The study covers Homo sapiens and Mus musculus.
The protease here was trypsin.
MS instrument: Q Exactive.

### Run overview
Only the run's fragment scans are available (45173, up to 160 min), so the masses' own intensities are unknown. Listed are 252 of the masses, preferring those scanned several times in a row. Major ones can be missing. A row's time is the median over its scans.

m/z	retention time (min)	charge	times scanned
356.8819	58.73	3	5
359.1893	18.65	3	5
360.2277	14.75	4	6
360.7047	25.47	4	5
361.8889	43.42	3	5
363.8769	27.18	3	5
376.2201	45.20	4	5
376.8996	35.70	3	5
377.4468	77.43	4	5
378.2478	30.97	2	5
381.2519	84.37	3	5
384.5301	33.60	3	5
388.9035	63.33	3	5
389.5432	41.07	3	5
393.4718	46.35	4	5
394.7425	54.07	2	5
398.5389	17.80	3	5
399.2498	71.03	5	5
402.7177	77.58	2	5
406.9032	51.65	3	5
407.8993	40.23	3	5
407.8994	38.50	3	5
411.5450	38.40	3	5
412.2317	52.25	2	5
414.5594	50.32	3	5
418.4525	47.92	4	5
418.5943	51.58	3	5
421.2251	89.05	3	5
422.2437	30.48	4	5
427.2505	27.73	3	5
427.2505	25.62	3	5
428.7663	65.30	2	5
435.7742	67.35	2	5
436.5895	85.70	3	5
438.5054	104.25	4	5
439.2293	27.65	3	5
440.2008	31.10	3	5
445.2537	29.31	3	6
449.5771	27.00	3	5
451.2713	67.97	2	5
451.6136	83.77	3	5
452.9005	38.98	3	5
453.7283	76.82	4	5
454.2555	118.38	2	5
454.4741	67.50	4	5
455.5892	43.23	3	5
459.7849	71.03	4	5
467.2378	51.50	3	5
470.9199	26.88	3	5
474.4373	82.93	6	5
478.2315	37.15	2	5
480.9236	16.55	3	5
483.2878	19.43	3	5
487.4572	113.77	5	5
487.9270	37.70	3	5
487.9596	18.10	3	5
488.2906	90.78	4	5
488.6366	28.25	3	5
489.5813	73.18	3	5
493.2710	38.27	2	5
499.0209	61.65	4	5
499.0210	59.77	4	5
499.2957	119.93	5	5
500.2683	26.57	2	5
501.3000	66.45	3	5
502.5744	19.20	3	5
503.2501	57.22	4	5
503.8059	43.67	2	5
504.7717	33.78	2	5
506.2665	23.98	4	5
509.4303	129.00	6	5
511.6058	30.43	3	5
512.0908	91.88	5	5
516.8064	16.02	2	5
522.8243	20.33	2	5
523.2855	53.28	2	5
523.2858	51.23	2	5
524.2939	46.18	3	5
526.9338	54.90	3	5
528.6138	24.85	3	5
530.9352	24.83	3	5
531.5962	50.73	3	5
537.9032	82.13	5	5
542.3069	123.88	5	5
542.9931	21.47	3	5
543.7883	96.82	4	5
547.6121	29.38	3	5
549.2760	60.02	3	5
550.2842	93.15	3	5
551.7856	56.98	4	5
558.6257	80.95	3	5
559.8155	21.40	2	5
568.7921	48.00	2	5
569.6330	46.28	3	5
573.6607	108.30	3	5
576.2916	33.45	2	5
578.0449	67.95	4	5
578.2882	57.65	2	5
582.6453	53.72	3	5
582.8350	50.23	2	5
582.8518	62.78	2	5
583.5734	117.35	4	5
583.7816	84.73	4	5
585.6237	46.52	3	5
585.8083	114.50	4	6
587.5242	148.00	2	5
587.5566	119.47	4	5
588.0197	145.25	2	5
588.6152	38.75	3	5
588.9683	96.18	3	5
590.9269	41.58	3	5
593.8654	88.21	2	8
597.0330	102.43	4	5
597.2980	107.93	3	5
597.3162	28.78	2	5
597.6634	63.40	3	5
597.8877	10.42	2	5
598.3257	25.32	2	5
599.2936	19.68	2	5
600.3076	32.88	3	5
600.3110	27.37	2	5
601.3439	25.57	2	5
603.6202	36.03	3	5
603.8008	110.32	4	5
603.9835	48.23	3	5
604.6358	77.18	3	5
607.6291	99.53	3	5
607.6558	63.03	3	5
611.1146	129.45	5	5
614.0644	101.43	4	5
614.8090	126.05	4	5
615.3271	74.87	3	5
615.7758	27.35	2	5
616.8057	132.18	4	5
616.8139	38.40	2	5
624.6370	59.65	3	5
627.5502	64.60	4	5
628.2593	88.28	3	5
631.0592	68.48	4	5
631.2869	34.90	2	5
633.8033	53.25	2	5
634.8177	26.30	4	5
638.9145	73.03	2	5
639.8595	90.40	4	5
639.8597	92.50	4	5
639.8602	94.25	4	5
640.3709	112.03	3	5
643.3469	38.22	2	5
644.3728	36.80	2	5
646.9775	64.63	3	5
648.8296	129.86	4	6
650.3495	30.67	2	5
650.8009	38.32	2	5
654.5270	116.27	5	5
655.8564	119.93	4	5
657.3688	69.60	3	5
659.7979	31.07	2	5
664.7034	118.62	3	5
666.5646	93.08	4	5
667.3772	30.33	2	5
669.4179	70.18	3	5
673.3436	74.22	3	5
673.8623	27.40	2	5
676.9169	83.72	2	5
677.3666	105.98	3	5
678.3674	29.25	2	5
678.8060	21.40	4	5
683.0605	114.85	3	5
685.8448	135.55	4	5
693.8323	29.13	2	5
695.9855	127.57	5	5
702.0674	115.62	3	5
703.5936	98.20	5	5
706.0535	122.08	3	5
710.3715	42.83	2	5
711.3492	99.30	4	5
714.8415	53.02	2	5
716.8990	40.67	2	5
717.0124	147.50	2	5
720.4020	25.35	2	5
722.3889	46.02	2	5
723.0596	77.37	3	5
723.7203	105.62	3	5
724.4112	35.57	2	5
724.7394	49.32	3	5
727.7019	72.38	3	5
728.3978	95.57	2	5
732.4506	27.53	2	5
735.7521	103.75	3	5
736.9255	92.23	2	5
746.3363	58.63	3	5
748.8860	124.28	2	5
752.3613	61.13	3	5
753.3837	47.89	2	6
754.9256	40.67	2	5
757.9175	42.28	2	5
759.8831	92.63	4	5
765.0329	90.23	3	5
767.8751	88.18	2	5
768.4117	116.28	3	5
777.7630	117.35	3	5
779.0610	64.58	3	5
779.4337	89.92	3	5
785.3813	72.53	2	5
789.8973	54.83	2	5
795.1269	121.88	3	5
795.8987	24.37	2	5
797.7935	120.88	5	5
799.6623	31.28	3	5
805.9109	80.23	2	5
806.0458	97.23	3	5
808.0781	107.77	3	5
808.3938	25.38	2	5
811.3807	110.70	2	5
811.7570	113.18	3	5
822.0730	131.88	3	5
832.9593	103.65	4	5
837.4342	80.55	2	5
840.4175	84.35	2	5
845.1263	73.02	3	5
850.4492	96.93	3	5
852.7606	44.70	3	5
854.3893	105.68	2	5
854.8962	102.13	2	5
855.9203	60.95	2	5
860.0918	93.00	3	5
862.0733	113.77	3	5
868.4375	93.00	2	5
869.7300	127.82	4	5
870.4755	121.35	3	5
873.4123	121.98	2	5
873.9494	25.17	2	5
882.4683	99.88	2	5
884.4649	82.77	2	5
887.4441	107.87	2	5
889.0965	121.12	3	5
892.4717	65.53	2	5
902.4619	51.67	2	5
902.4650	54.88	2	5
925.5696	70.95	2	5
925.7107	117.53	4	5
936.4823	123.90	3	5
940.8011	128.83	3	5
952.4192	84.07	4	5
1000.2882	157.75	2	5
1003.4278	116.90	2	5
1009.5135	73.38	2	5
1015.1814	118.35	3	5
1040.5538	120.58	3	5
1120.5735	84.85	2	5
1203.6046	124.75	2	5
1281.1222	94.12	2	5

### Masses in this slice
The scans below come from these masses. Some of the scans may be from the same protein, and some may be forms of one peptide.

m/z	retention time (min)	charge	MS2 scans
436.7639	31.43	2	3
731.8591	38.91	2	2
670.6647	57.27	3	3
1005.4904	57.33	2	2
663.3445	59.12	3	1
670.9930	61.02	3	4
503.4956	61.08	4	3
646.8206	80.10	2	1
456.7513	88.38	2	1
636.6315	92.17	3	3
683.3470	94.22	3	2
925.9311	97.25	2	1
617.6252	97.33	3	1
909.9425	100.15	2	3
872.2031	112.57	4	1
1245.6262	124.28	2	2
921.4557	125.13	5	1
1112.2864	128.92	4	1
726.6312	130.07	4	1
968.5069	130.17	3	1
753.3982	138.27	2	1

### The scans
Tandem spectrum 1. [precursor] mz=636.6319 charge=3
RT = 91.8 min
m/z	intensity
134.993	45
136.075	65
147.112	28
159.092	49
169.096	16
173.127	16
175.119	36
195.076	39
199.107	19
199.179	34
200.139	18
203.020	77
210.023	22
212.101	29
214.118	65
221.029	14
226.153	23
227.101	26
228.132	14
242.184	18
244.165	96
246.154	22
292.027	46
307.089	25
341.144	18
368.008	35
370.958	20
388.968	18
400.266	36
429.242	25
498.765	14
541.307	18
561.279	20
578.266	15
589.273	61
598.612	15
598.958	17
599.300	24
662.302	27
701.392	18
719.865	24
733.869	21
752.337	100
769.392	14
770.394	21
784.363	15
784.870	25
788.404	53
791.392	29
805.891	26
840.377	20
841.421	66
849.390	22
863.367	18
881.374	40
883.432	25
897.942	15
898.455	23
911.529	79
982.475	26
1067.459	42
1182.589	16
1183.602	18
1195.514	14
Sequences that fit:
- NPEMLKQWEYC(+57.02)GQPK (confidence 0.99)
Assigned peaks: y1 147.112 | y2 244.165 | y4 429.242 | y5 589.273 | y6 752.337 | y7 881.374 | y8 1067.459 | y9 1195.514 | y10^2+ 662.302 | y12^2+ 784.363 | y14^3+ 598.612 | b2 212.101 | b3 341.144 | b7 841.421 | y2-H2O 226.153 | y7-H2O 863.367 | y13-NH3^2+ 840.377 | b2-NH3 195.076 | immonium Y 136.075 | immonium W 159.092 | y12^2+ iso1 784.870

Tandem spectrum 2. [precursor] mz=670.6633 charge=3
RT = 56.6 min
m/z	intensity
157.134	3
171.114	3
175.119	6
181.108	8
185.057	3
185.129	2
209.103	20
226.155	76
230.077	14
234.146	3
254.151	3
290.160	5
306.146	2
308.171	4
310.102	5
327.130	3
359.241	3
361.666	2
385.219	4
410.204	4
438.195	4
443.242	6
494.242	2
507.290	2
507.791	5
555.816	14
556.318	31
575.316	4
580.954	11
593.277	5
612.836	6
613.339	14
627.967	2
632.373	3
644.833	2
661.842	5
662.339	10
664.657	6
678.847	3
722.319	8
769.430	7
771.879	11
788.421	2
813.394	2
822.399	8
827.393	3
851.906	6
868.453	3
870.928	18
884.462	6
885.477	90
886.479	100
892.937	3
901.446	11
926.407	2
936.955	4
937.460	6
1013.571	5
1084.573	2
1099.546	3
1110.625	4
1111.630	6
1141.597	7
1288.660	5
Sequences that fit:
- HAVGNNEFGTVDHERLSK (confidence 0.99)
Assigned peaks: y2 234.146 | y5 632.373 | y6 769.430 | y6^2+ 385.219 | y7 884.462 | y9 1084.573 | y10 1141.597 | y11 1288.660 | y11^2+ 644.833 | y15^2+ 851.906 | y16^2+ 901.446 | y17^2+ 936.955 | b2 209.103 | b3 308.171 | b6 593.277 | b7 722.319 | b7^2+ 361.666 | b9 926.407 | y16-NH3^2+ 892.937 | b3-H2O 290.160 | a2 181.108 | parent-H2O^3+ 664.657 | y17^2+ iso1 937.460
Probably co-isolated: DNPKPNVSEALR, charge 2, m/z 670.35; its peaks: y1 175.119 | b2 230.077 | b3 327.130 | y3 359.241 | y5 575.316 | y7 788.421 | y8 885.477 | y9 1013.571 | y10 1110.625

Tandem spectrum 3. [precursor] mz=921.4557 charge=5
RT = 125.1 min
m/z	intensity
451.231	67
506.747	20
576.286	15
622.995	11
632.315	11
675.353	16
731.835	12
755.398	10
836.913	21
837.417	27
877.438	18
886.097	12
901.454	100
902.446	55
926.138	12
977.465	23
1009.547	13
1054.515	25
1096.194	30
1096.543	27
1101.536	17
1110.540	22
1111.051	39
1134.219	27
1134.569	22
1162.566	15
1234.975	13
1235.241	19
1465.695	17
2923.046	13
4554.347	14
Sequences that fit:
- RVIESGPDQLNDNEYTKFIPPNYHTPPYLTAEPEVTYHR selected as M+2 (confidence 0.35)
- RVIESGPDQLN(+0.98)DNEYTKFIPPNYHTPPYLTAEPEVTYHR selected as M+1 (confidence 0.05)
- RVIESGPDQLNDNEYTKFIPPN(+0.98)YHTPPYLTAEPEVTYHR selected as M+1 (confidence 0.05)
- RVIESGPDQLNDN(+0.98)EYTKFIPPNYHTPPYLTAEPEVTYHR selected as M+1 (confidence 0.05)
Deamidation and a 13C precursor both add about 1 Da.
Assigned peaks, taking the likeliest candidate: y4 576.286 | y5 675.353 | y7 901.454 | y7^2+ 451.231 | y9 1101.536 | y14^2+ 836.913 | b19^2+ 1110.540 | b28^3+ 1096.194 | y8-H2O^2+ 506.747 | b8-NH3 837.417 | b19^2+ iso1 1111.051

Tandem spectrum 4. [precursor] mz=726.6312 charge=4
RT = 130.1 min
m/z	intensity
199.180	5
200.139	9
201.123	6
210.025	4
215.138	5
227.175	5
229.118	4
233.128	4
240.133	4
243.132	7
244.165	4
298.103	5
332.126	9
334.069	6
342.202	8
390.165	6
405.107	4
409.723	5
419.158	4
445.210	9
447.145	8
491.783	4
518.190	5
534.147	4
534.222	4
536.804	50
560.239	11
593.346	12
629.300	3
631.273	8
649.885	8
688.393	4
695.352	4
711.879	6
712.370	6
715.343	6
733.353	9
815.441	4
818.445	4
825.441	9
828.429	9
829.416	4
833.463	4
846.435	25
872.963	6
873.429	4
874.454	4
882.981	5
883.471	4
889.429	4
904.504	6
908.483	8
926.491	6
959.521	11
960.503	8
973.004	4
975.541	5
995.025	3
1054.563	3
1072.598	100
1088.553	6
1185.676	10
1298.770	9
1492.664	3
Sequences that fit:
- AKPYEGSILEADCDILIPAASEKQLTK (confidence 0.99)
Assigned peaks: y7 833.463 | y8 904.504 | y9 975.541 | y10 1072.598 | y10^2+ 536.804 | y11 1185.676 | y11^2+ 593.346 | y12 1298.770 | y12^2+ 649.885 | y15^2+ 815.441 | y16^2+ 872.963 | y17^2+ 908.483 | y18^2+ 973.004 | b2 200.139 | b7 733.353 | b8 846.435 | b9 959.521 | b10 1088.553 | b14 1492.664 | b6-NH3 629.300 | b7-H2O 715.343 | b8-H2O 828.429 | b8-NH3 829.416 | a8 818.445 | internal IL-CO 199.180 | internal SI 201.123 | internal LT 215.138 | internal IL 227.175 | internal DI 229.118 | internal PAA 240.133 | internal LE 243.132 | internal CDI 332.126 | internal DCD 334.069 | internal DIL 342.202 | internal PYE 390.165 | internal ADCD 405.107 | internal CDIL 445.210 | internal PYEGS 534.222

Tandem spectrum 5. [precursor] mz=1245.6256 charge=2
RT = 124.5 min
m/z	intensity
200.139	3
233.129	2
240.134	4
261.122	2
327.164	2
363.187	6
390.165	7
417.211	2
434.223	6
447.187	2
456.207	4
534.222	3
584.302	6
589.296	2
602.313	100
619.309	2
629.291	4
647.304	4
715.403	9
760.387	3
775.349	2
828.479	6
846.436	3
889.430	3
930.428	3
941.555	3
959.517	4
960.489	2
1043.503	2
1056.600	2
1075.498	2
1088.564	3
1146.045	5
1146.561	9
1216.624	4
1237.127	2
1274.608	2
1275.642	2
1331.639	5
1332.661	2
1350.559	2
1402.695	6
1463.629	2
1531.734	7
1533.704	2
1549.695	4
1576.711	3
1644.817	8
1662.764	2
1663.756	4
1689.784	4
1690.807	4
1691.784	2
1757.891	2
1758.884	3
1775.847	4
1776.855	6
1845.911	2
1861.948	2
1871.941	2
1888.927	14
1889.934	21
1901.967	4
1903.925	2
Compared with scan 4, the neutral mass is about 413.26 Da lighter. Shared peaks include that scan's b2, b8, b9 and b10.
Sequences that fit:
- AKPYEGSILEADC(+57.02)DILIPAASEK (confidence 0.99)
Assigned peaks: y3 363.187 | y4 434.223 | y6 602.313 | y7 715.403 | y8 828.479 | y9 941.555 | y10 1056.600 | y11 1216.624 | y12 1331.639 | y13 1402.695 | y14 1531.734 | y15 1644.817 | y16 1757.891 | y18 1901.967 | y21^2+ 1146.045 | b2 200.139 | b5 589.296 | b8 846.436 | b9 959.517 | b10 1088.564 | b12 1274.608 | b14 1549.695 | b14^2+ 775.349 | b15 1662.764 | b16 1775.847 | b17 1888.927 | y6-H2O 584.302 | b6-NH3 629.291 | b17-NH3 1871.941 | parent-NH3^2+ 1237.127 | internal PY-CO 233.129 | internal PAA 240.134 | internal PY 261.122 | internal PAAS 327.164 | internal PYE 390.165 | internal PYEG 447.187 | internal PAASE 456.207 | internal PYEGS 534.222 | internal PYEGSI 647.304 | b15 iso1 1663.756 | y16 iso1 1758.884 | b16 iso1 1776.855 | b17 iso1 1889.934

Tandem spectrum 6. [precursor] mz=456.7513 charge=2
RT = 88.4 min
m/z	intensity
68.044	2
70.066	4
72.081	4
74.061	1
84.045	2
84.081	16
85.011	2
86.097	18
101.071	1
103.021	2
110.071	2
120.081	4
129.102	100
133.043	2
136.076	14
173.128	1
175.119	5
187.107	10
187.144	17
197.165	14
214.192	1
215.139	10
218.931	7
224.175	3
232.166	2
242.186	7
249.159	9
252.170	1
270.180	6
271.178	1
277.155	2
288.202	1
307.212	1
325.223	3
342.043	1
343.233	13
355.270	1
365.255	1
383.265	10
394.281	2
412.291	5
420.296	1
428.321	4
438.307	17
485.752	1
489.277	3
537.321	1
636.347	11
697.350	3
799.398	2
Sequences that fit:
- LYFNSLR (confidence 0.99)
Assigned peaks: y1 175.119 | y2 288.202 | y4 489.277 | y5 636.347 | b2 277.155 | y2-NH3 271.178 | a2 249.159 | immonium L/I 86.097 | immonium F 120.081 | immonium Y 136.076

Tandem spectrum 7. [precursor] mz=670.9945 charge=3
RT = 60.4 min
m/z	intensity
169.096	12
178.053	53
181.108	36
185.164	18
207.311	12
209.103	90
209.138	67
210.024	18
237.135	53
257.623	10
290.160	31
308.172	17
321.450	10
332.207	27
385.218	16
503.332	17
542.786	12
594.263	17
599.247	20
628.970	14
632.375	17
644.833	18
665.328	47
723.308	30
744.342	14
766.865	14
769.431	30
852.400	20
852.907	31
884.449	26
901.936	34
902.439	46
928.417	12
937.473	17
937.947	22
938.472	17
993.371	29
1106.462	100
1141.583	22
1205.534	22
Relative to scan 2, this peptide measures about 0.99 Da heavier. Recurring here: that scan's b2, b3, y5, y6, y6^2+, y7, y10 and y11^2+. Shifted by that mass, divided by the ion's charge: that scan's b6 to 594.263, b7 to 723.308, y15^2+ to 852.400, y16^2+ to 901.936, y17^2+ to 937.473.
Sequences that fit:
- HAVGNN(+0.98)EFGTVDHERLSK (confidence 0.95)
- HAVGN(+0.98)NEFGTVDHERLSK (confidence 0.05)
The peaks do not settle the modification site.
Assigned peaks, taking the likeliest candidate: y4 503.332 | y5 632.375 | y6 769.431 | y6^2+ 385.218 | y7 884.449 | y9^2+ 542.786 | y10 1141.583 | y11^2+ 644.833 | y13^2+ 766.865 | y15^2+ 852.400 | y16^2+ 901.936 | y17^2+ 937.473 | b2 209.103 | b3 308.172 | b6 594.263 | b7 723.308 | b3-H2O 290.160 | a2 181.108 | parent-NH3^3+ 665.328 | y15^2+ iso1 852.907 | y16^2+ iso1 902.439

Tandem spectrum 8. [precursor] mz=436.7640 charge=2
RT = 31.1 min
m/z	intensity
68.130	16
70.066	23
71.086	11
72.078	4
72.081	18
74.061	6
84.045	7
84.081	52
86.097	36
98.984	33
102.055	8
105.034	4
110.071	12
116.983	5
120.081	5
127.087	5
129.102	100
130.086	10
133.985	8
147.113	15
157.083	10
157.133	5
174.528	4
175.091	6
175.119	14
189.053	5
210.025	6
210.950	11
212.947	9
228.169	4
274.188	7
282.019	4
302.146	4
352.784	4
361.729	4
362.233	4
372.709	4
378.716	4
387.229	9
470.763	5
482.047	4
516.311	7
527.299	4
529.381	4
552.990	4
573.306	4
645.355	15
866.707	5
Sequences that fit:
- KVEGPSKK (confidence 0.60)
- VKELEVR (confidence 0.20)
The fragments do not clearly separate these candidates.
Assigned peaks, taking the likeliest candidate: y1 147.113 | y3 362.233 | y5 516.311 | y6 645.355 | y7^2+ 372.709 | b2 228.169 | y1-H2O 129.102 | y1-NH3 130.086 | immonium P 70.066 | immonium V 72.081 | immonium E-H2O 84.045 | immonium K-NH3 84.081 | immonium E 102.055

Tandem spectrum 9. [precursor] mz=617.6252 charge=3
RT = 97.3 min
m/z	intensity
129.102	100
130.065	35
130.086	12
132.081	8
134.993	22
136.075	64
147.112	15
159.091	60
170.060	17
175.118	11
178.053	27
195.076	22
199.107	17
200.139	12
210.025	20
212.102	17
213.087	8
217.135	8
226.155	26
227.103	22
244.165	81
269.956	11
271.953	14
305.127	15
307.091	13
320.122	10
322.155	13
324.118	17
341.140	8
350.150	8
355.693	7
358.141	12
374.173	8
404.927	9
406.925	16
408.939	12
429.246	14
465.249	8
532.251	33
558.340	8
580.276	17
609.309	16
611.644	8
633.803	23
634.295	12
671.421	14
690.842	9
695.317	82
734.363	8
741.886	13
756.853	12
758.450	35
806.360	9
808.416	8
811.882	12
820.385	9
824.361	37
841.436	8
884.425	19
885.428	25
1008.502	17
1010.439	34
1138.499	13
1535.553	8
Compared with scan 1, the neutral mass is about 57.02 Da lighter. The peaks in common include scan 1's b2, b3, y1, y2 and y4. Moved by the same mass: scan 1's y5 to 532.251, y6 to 695.317, y7 to 824.361, y8 to 1010.439, y9 to 1138.499.
Sequences that fit:
- NPEMLKQWEYCGQPK (confidence 0.99)
Assigned peaks: y1 147.112 | y2 244.165 | y4 429.246 | y5 532.251 | y6 695.317 | y7 824.361 | y8 1010.439 | y9 1138.499 | y10^2+ 633.803 | y13^2+ 820.385 | b2 212.102 | b3 341.140 | y1-H2O 129.102 | y1-NH3 130.086 | y2-H2O 226.155 | y7-H2O 806.360 | y13-NH3^2+ 811.882 | b2-NH3 195.076 | b3-NH3 324.118 | internal PE-CO 199.107 | internal PE 227.103 | internal PEM 358.141 | internal EML 374.173 | immonium Y 136.075 | immonium W 159.091

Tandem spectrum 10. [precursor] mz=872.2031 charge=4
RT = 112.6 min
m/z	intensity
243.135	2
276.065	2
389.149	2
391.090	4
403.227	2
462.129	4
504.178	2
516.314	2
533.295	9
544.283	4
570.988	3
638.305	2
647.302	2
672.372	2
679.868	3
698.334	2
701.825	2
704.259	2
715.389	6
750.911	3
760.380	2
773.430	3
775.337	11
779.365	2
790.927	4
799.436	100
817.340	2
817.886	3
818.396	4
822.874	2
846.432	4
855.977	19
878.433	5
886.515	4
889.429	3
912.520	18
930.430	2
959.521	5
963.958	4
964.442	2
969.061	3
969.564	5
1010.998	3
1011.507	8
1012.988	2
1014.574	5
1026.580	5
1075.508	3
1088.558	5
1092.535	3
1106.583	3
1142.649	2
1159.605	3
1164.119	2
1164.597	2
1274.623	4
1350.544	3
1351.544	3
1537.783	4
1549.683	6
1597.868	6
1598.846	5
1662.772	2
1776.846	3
Compared with scan 4, the neutral mass is about 582.29 Da heavier. Shared peaks include that scan's b8, b9 and b10. Shifted by that mass, divided by the ion's charge: scan 4's y15^2+ to 1106.583 (y20^2+ here), y16^2+ to 1164.119 (y21^2+ here).
Sequences that fit:
- AKPYEGSILEADC(+57.02)DILIPAASEKQLTKSNAPR (confidence 0.99)
Assigned peaks: y5 544.283 | y6 672.372 | y7 773.430 | y8 886.515 | y9 1014.574 | y10 1142.649 | y12^2+ 679.868 | y13^2+ 715.389 | y14^2+ 750.911 | y15 1597.868 | y15^2+ 799.436 | y15^3+ 533.295 | y16^2+ 855.977 | y16^3+ 570.988 | y17^2+ 912.520 | y18^2+ 969.061 | y19^2+ 1026.580 | y20^2+ 1106.583 | y21^2+ 1164.119 | b8 846.432 | b9 959.521 | b10 1088.558 | b11 1159.605 | b12 1274.623 | b14 1549.683 | b14^2+ 775.337 | b15 1662.772 | y15-NH3^2+ 790.927 | b15-H2O^2+ 822.874 | internal LE 243.135 | internal DC(+57.02) 276.065 | internal C(+57.02)DI 389.149 | internal DC(+57.02)D 391.090 | internal ADC(+57.02)D 462.129 | internal DC(+57.02)DI 504.178 | internal PYEGSI 647.302 | y18^2+ iso1 969.564

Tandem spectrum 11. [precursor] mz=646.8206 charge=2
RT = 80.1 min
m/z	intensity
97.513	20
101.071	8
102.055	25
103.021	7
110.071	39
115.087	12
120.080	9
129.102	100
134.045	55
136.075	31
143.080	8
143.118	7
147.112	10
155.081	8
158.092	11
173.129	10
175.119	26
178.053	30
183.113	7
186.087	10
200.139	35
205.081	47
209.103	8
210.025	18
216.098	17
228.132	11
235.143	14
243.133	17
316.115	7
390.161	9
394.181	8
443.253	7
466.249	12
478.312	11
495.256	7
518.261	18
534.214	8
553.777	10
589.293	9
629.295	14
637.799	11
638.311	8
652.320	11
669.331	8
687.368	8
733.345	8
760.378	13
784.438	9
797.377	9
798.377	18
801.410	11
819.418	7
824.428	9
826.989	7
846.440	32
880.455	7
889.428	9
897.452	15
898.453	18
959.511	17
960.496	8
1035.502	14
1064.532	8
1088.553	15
Relative to scan 5, the neutral mass is about 1197.61 Da lighter. The peaks in common include scan 5's b2, b5, b8, b9 and b10. Shifted by that mass: scan 5's y13 to 205.081 (y2 here).
Sequences that fit:
- AKPYEGSILEAD (confidence 0.99)
Assigned peaks: y1 134.045 | y2 205.081 | b2 200.139 | b5 589.293 | b7 733.345 | b8 846.440 | b9 959.511 | b10 1088.553 | y3-H2O 316.115 | b2-NH3 183.113 | b6-NH3 629.295 | parent-NH3^2+ 638.311 | internal PYE 390.161 | internal KPYE 518.261 | internal PYEGS 534.214 | immonium E 102.055 | immonium Y 136.075

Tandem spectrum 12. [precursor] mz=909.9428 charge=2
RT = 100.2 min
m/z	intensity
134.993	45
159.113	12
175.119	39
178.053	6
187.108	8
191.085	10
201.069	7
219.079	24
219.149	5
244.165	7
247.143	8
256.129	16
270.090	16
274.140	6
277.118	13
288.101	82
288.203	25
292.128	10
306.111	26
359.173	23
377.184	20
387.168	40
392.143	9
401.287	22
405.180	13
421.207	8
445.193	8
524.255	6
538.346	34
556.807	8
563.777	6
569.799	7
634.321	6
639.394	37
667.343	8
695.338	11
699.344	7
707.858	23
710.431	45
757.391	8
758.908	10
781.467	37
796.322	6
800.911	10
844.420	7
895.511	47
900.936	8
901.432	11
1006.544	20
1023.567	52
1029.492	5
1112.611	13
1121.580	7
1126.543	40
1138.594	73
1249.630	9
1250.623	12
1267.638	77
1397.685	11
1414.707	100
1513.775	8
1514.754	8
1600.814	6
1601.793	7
Sequences that fit:
- MSSVFEDQNAATHLIR (confidence 0.99)
Assigned peaks: y1 175.119 | y2 288.203 | y3 401.287 | y4 538.346 | y5 639.394 | y6 710.431 | y7 781.467 | y8 895.511 | y9 1023.567 | y10 1138.594 | y10^2+ 569.799 | y11 1267.638 | y11^2+ 634.321 | y12 1414.707 | y12^2+ 707.858 | y13 1513.775 | y13^2+ 757.391 | y14 1600.814 | y14^2+ 800.911 | y15^2+ 844.420 | b2 219.079 | b3 306.111 | b4 405.180 | b7 796.322 | y9-NH3 1006.544 | y11-H2O 1249.630 | y11-NH3 1250.623 | y12-NH3 1397.685 | y12-NH3^2+ 699.344 | b2-H2O 201.069 | b3-H2O 288.101 | b4-H2O 387.168 | a2 191.085 | a4 377.184 | parent-H2O^2+ 900.936 | parent-NH3^2+ 901.432 | internal SV-CO 159.113 | internal SV 187.108 | internal VF-CO 219.149 | internal VF 247.143 | internal SSV-H2O 256.129 | internal SSV 274.140 | internal FE 277.118 | internal FED 392.143 | internal SSVF 421.207

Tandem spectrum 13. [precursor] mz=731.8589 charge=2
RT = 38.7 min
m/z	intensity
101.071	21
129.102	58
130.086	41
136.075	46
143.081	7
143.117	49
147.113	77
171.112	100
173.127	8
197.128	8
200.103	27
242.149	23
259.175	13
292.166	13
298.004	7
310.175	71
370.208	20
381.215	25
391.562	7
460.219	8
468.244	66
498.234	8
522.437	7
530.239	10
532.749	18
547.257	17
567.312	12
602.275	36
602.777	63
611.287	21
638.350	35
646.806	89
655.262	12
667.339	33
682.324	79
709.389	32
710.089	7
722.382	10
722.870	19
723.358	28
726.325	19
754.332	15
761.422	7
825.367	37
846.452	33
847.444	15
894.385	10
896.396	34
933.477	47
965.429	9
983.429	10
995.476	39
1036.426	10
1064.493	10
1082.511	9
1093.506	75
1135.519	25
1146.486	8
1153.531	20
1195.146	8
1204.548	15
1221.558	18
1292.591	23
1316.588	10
Sequences that fit:
- VAAQC(+57.02)SHAAVSAYK (confidence 0.99)
Assigned peaks: y1 147.113 | y2 310.175 | y3 381.215 | y4 468.244 | y5 567.312 | y6 638.350 | y7 709.389 | y8 846.452 | y9 933.477 | y10 1093.506 | y10^2+ 547.257 | y11 1221.558 | y11^2+ 611.287 | y12 1292.591 | y12^2+ 646.806 | y13^2+ 682.324 | b2 171.112 | b3 242.149 | b4 370.208 | b5 530.239 | b7 754.332 | b8 825.367 | b9 896.396 | b10 995.476 | b10^2+ 498.234 | b11 1082.511 | b12 1153.531 | y1-H2O 129.102 | y1-NH3 130.086 | y2-H2O 292.166 | y11-NH3 1204.548 | y11-H2O^2+ 602.275 | y11-NH3^2+ 602.777 | b11-H2O 1064.493 | b11-H2O^2+ 532.749 | b12-H2O 1135.519 | a2 143.117 | internal AA 143.081 | internal AQ 200.103 | immonium Q 101.071 | immonium Y 136.075

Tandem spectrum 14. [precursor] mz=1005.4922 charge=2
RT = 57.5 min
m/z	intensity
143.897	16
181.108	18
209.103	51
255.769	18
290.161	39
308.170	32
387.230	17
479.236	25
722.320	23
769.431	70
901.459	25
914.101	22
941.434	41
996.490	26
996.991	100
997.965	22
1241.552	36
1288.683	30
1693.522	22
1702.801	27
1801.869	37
The same neutral mass as scan 2, at another charge. Shared peaks include scan 2's b2, b3, b7 and y6.
Sequences that fit:
- HAVGNNEFGTVDHERLSK (confidence 0.90)
Assigned peaks: y6 769.431 | y15 1702.801 | y16 1801.869 | b2 209.103 | b3 308.170 | b5 479.236 | b7 722.320 | b12 1241.552 | b3-H2O 290.161 | a2 181.108 | parent-H2O^2+ 996.490 | parent-NH3^2+ 996.991

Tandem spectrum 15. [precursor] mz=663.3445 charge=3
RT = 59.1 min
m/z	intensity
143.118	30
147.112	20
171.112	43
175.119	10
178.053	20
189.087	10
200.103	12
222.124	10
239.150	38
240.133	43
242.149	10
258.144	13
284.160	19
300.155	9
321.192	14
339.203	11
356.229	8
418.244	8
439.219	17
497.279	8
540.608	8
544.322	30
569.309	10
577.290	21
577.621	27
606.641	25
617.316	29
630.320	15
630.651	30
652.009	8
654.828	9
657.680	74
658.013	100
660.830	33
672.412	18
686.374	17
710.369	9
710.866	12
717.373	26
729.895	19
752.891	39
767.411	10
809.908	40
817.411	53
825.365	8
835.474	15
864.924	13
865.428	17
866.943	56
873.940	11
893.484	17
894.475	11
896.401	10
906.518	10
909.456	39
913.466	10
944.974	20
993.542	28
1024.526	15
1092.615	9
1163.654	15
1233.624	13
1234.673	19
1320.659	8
Relative to scan 13, this peptide measures about 525.31 Da heavier. Recurring here: that scan's b2, b3, b8 and b9. Shifted by that mass: scan 13's y1 to 672.412 (y5 here), y2 to 835.474 (y6 here), y3 to 906.518 (y7 here), y4 to 993.542 (y8 here), y5 to 1092.615 (y9 here).
Sequences that fit:
- VAAQC(+57.02)SHAAVSAYKQIQR (confidence 0.99)
Assigned peaks: y1 175.119 | y4 544.322 | y5 672.412 | y6 835.474 | y6^2+ 418.244 | y7 906.518 | y8 993.542 | y8^2+ 497.279 | y9 1092.615 | y10 1163.654 | y11 1234.673 | y12^2+ 686.374 | y13^2+ 729.895 | y14^2+ 809.908 | y15^2+ 873.940 | y16^2+ 909.456 | y16^3+ 606.641 | y17^2+ 944.974 | y17^3+ 630.320 | b2 171.112 | b3 242.149 | b8 825.365 | b9 896.401 | y15-H2O^2+ 864.924 | y15-NH3^2+ 865.428 | a2 143.118 | internal AVS-H2O 240.133 | internal AVS 258.144 | y17^3+ iso1 630.651
Probably co-isolated: QKVEALSPGDRQQIYEK, charge 3, m/z 663.68; its peaks: y1 147.112 | b3 356.229 | y3 439.219 | y10 1233.624 | y11 1320.659

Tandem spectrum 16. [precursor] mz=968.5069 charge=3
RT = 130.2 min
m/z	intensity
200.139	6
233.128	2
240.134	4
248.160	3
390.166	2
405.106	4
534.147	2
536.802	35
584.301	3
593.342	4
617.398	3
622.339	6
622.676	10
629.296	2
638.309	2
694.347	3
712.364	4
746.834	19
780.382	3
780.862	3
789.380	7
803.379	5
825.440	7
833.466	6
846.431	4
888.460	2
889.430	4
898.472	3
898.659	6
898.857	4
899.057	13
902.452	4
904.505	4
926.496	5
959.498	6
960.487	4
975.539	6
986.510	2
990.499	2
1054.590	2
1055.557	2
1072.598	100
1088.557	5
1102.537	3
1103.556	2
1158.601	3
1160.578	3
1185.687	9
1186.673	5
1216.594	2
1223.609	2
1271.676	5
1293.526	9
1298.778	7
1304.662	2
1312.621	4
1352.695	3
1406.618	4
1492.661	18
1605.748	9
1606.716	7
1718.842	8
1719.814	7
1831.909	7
The same neutral mass as scan 4, in a different charge state and at about the same time. The peaks in common include that scan's y7, y8, y9, y10, y10^2+, y11, y11^2+ and y12.
Sequences that fit:
- AKPYEGSILEADCDILIPAASEKQLTK (confidence 0.90)
Assigned peaks: y2 248.160 | y5 617.398 | y7 833.466 | y8 904.505 | y9 975.539 | y10 1072.598 | y10^2+ 536.802 | y11 1185.687 | y11^2+ 593.342 | y12 1298.778 | y25^2+ 1352.695 | b2 200.139 | b8 846.431 | b10 1088.557 | b14 1492.661 | b14^2+ 746.834 | b15 1605.748 | b15^2+ 803.379 | b16 1718.842 | b17 1831.909 | y10-H2O 1054.590 | y10-NH3 1055.557 | b6-NH3 629.296 | internal PAA 240.134 | internal PYE 390.166 | internal ADCD 405.106 | internal PAASEK 584.301

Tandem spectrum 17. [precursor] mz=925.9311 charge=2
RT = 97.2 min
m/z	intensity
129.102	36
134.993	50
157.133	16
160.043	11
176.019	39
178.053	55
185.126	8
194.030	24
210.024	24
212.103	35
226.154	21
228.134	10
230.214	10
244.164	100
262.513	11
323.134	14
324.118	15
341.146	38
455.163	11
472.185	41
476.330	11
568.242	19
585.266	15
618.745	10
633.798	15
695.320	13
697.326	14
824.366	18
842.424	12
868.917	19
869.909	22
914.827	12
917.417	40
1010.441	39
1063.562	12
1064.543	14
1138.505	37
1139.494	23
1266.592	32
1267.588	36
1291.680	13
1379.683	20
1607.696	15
Same neutral mass as scan 9, in a different charge state and at about the same time. Recurring here: that scan's b2, b3, y2, y6, y7, y8, y9 and y10^2+.
Sequences that fit:
- NPEMLKQWEYCGQPK (confidence 0.99)
Assigned peaks: y2 244.164 | y6 695.320 | y7 824.366 | y8 1010.441 | y9 1138.505 | y10 1266.592 | y10^2+ 633.798 | y11 1379.683 | y14^2+ 868.917 | b2 212.103 | b3 341.146 | b4 472.185 | b5 585.266 | b13 1607.696 | y1-H2O 129.102 | y2-H2O 226.154 | b3-H2O 323.134 | b3-NH3 324.118 | b4-NH3 455.163 | b5-NH3 568.242 | parent-NH3^2+ 917.417 | y10 iso1 1267.588

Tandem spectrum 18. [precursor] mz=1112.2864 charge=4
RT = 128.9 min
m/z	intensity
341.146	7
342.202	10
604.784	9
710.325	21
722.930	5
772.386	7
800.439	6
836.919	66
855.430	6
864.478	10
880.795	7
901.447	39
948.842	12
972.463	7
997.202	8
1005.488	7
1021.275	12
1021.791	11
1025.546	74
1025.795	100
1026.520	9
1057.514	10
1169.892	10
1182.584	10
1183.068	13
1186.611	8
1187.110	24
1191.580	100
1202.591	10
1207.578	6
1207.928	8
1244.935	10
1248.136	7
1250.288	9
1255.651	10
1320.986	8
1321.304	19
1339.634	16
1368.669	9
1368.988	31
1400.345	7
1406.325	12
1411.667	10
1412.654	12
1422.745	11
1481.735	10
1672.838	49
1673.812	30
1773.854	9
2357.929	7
Sequences that fit:
- VIESGPDQLNDN(+0.98)EYTKFIPPNYHTPPYLTAEPEVTYHR (confidence 0.35)
- VIESGPDQLN(+0.98)DNEYTKFIPPNYHTPPYLTAEPEVTYHR (confidence 0.35)
- VIESGPDQLNDNEYTKFIPPNYHTPPYLTAEPEVTYHR selected as M+1 (confidence 0.10)
- VIESGPDQ(+0.98)LNDNEYTKFIPPNYHTPPYLTAEPEVTYHR (confidence 0.10)
Assigned peaks, taking the likeliest candidate: y7 901.447 | y10 1202.591 | y14 1672.838 | y14^2+ 836.919 | y15 1773.854 | y20^2+ 1191.580 | y21^2+ 1248.136 | y29^3+ 1169.892 | y30^3+ 1207.578 | y31^3+ 1250.288 | y33^3+ 1320.986 | y35^3+ 1368.988 | b3 342.202 | b31^3+ 1182.584 | y20-NH3^2+ 1183.068 | internal PDQ 341.146 | internal PPNYHT 710.325

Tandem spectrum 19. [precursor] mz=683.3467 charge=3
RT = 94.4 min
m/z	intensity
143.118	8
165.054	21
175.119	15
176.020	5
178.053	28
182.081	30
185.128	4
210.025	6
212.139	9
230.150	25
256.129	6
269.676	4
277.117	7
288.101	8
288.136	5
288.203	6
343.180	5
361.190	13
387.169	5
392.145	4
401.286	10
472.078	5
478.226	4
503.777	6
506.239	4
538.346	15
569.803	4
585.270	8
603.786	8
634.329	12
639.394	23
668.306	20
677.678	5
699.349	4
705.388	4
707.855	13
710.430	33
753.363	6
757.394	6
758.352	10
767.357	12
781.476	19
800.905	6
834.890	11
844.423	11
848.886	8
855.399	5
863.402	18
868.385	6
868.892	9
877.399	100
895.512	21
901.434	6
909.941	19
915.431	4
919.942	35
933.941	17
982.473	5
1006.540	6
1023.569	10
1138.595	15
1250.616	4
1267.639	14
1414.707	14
Compared with scan 12, the neutral mass is about 229.15 Da heavier. The peaks in common include that scan's y10, y10^2+, y11, y12, y12^2+, y13^2+, y14^2+ and y15^2+. Moved by the same mass: scan 12's b4 to 634.329 (b6 here).
Sequences that fit:
- TKMSSVFEDQNAATHLIR (confidence 0.99)
Assigned peaks: y1 175.119 | y2 288.203 | y3 401.286 | y4 538.346 | y4^2+ 269.676 | y5 639.394 | y6 710.430 | y8 895.512 | y9 1023.569 | y10 1138.595 | y10^2+ 569.803 | y11 1267.639 | y12 1414.707 | y12^2+ 707.855 | y13^2+ 757.394 | y14^2+ 800.905 | y15^2+ 844.423 | y16^2+ 909.941 | b2 230.150 | b3 361.190 | b6 634.329 | y9-NH3 1006.540 | y9-NH3^2+ 503.777 | y11-NH3 1250.616 | y12-NH3^2+ 699.349 | y16-NH3^2+ 901.434 | b2-H2O 212.139 | b3-H2O 343.180 | internal FE 277.117 | internal FED 392.145

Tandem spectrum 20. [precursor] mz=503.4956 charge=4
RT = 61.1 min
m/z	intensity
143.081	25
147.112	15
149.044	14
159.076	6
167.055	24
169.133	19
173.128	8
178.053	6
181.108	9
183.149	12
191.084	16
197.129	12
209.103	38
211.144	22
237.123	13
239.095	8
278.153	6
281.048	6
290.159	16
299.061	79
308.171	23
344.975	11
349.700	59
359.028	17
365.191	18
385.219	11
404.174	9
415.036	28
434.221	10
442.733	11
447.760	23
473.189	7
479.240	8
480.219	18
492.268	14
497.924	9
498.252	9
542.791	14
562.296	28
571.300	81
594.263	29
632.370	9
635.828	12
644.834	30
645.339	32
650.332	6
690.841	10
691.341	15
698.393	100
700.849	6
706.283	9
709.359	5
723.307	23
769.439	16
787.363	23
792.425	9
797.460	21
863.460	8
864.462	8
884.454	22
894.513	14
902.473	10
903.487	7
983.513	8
Same neutral mass as scan 7, in a different charge state. A modification may sit on another residue here, which would move the fragments between the two sites. Shared peaks include scan 7's b6, b7, y5, y6, y6^2+, y7, y9^2+ and y11^2+.
Sequences that fit:
- HAVGN(+0.98)NEFGTVDHERLSK (confidence 0.75)
- HAVGNN(+0.98)EFGTVDHERLSK (confidence 0.20)
The peaks do not settle the modification site.
Assigned peaks, taking the likeliest candidate: y1 147.112 | y5 632.370 | y6 769.439 | y6^2+ 385.219 | y7 884.454 | y7^2+ 442.733 | y8 983.513 | y8^2+ 492.268 | y9^2+ 542.791 | y10^2+ 571.300 | y11^2+ 644.834 | y12^2+ 709.359 | b2 209.103 | b3 308.171 | b4 365.191 | b5 480.219 | b6 594.263 | b7 723.307 | y7-NH3^2+ 434.221 | y10-H2O^2+ 562.296 | y11-H2O^2+ 635.828 | y12-NH3^2+ 700.849 | b3-H2O 290.159 | b7-NH3 706.283 | a2 181.108 | y11^2+ iso1 645.339

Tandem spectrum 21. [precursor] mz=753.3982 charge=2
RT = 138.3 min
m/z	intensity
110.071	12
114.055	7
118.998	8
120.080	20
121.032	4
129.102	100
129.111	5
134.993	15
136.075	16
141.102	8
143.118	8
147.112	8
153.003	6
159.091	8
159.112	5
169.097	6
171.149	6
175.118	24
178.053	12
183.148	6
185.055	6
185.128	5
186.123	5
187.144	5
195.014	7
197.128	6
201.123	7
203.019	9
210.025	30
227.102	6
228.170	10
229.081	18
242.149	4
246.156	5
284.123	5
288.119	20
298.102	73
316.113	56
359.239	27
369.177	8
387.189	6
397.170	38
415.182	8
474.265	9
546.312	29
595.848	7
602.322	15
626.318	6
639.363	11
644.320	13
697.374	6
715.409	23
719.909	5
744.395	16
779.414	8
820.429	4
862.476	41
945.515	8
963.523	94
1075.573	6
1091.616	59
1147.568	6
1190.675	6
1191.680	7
Sequences that fit:
- (+42.01)-ADSVKTFLQDLAR (confidence 0.99)
Assigned peaks: y1 175.118 | y2 246.156 | y3 359.239 | y4 474.265 | y5 602.322 | y6 715.409 | y7 862.476 | y8 963.523 | y9 1091.616 | y9^2+ 546.312 | y10 1190.675 | y10^2+ 595.848 | y11^2+ 639.363 | b1 114.055 | b2 229.081 | b3 316.113 | b4 415.182 | b6 644.320 | b10 1147.568 | y8-H2O 945.515 | b3-H2O 298.102 | b4-H2O 397.170 | b6-H2O 626.318 | b7-H2O^2+ 387.189 | a3 288.119 | parent-H2O^2+ 744.395 | internal LA 185.128 | internal VK 228.170 | internal LQ 242.149 | immonium F 120.080 | immonium R 129.111 | y10 iso1 1191.680

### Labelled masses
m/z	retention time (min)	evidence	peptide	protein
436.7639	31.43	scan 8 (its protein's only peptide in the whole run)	KVEGPSKK (uncertain)	Tatdn2, if the peptide is right (rests on one peptide)
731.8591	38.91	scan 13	VAAQC(+57.02)SHAAVSAYK	PTRH2
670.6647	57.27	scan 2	HAVGNNEFGTVDHERLSK	PDP1
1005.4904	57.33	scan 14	HAVGNNEFGTVDHERLSK	PDP1
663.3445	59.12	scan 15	VAAQC(+57.02)SHAAVSAYKQIQR	PTRH2
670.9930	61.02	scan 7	HAVGNN(+0.98)EFGTVDHERLSK (site uncertain)	PDP1
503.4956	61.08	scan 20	HAVGN(+0.98)NEFGTVDHERLSK (site uncertain)	PDP1
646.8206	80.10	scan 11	AKPYEGSILEAD	GLUD1
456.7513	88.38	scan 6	LYFNSLR	PDP1
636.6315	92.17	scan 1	NPEMLKQWEYC(+57.02)GQPK	PTRH2
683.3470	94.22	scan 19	TKMSSVFEDQNAATHLIR	PDP1
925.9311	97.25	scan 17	NPEMLKQWEYCGQPK	PTRH2
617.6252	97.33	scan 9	NPEMLKQWEYCGQPK	PTRH2
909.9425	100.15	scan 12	MSSVFEDQNAATHLIR	PDP1
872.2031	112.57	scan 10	AKPYEGSILEADC(+57.02)DILIPAASEKQLTKSNAPR	GLUD1
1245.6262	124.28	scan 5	AKPYEGSILEADC(+57.02)DILIPAASEK	GLUD1
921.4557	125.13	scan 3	RVIESGPDQLNDNEYTKFIPPNYHTPPYLTAEPEVTYHR selected as M+2 (only a guess)	PDP1, if the peptide is right
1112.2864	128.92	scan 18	VIESGPDQLNDN(+0.98)EYTKFIPPNYHTPPYLTAEPEVTYHR (modification uncertain)	PDP1
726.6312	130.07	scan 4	AKPYEGSILEADCDILIPAASEKQLTK	GLUD1
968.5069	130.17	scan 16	AKPYEGSILEADCDILIPAASEKQLTK	GLUD1
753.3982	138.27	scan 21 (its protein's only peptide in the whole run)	(+42.01)-ADSVKTFLQDLAR	EI24 (rests on one peptide)

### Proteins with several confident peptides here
- Scans 1, 9, 13, 15 and 17: 3 peptides of Peptidyl-tRNA hydrolase 2, mitochondrial (PTRH2, Q9Y3E5). These scans cover residues 82-99 and 101-115 of its 179 residues.
- Scans 2, 6, 7, 12, 14, 18, 19 and 20: 5 peptides of [Pyruvate dehydrogenase [acetyl-transferring]]-phosphatase 1, mitochondrial (PDP1, Q9P0J1). These scans cover residues 207-213, 368-405 and 467-502 of its 537 residues. Scan 3 may belong here too.
- Scans 4, 5, 10, 11 and 16: 4 peptides of Glutamate dehydrogenase 1, mitochondrial (GLUD1, P00367). These scans cover residues 364-395 of its 558 residues.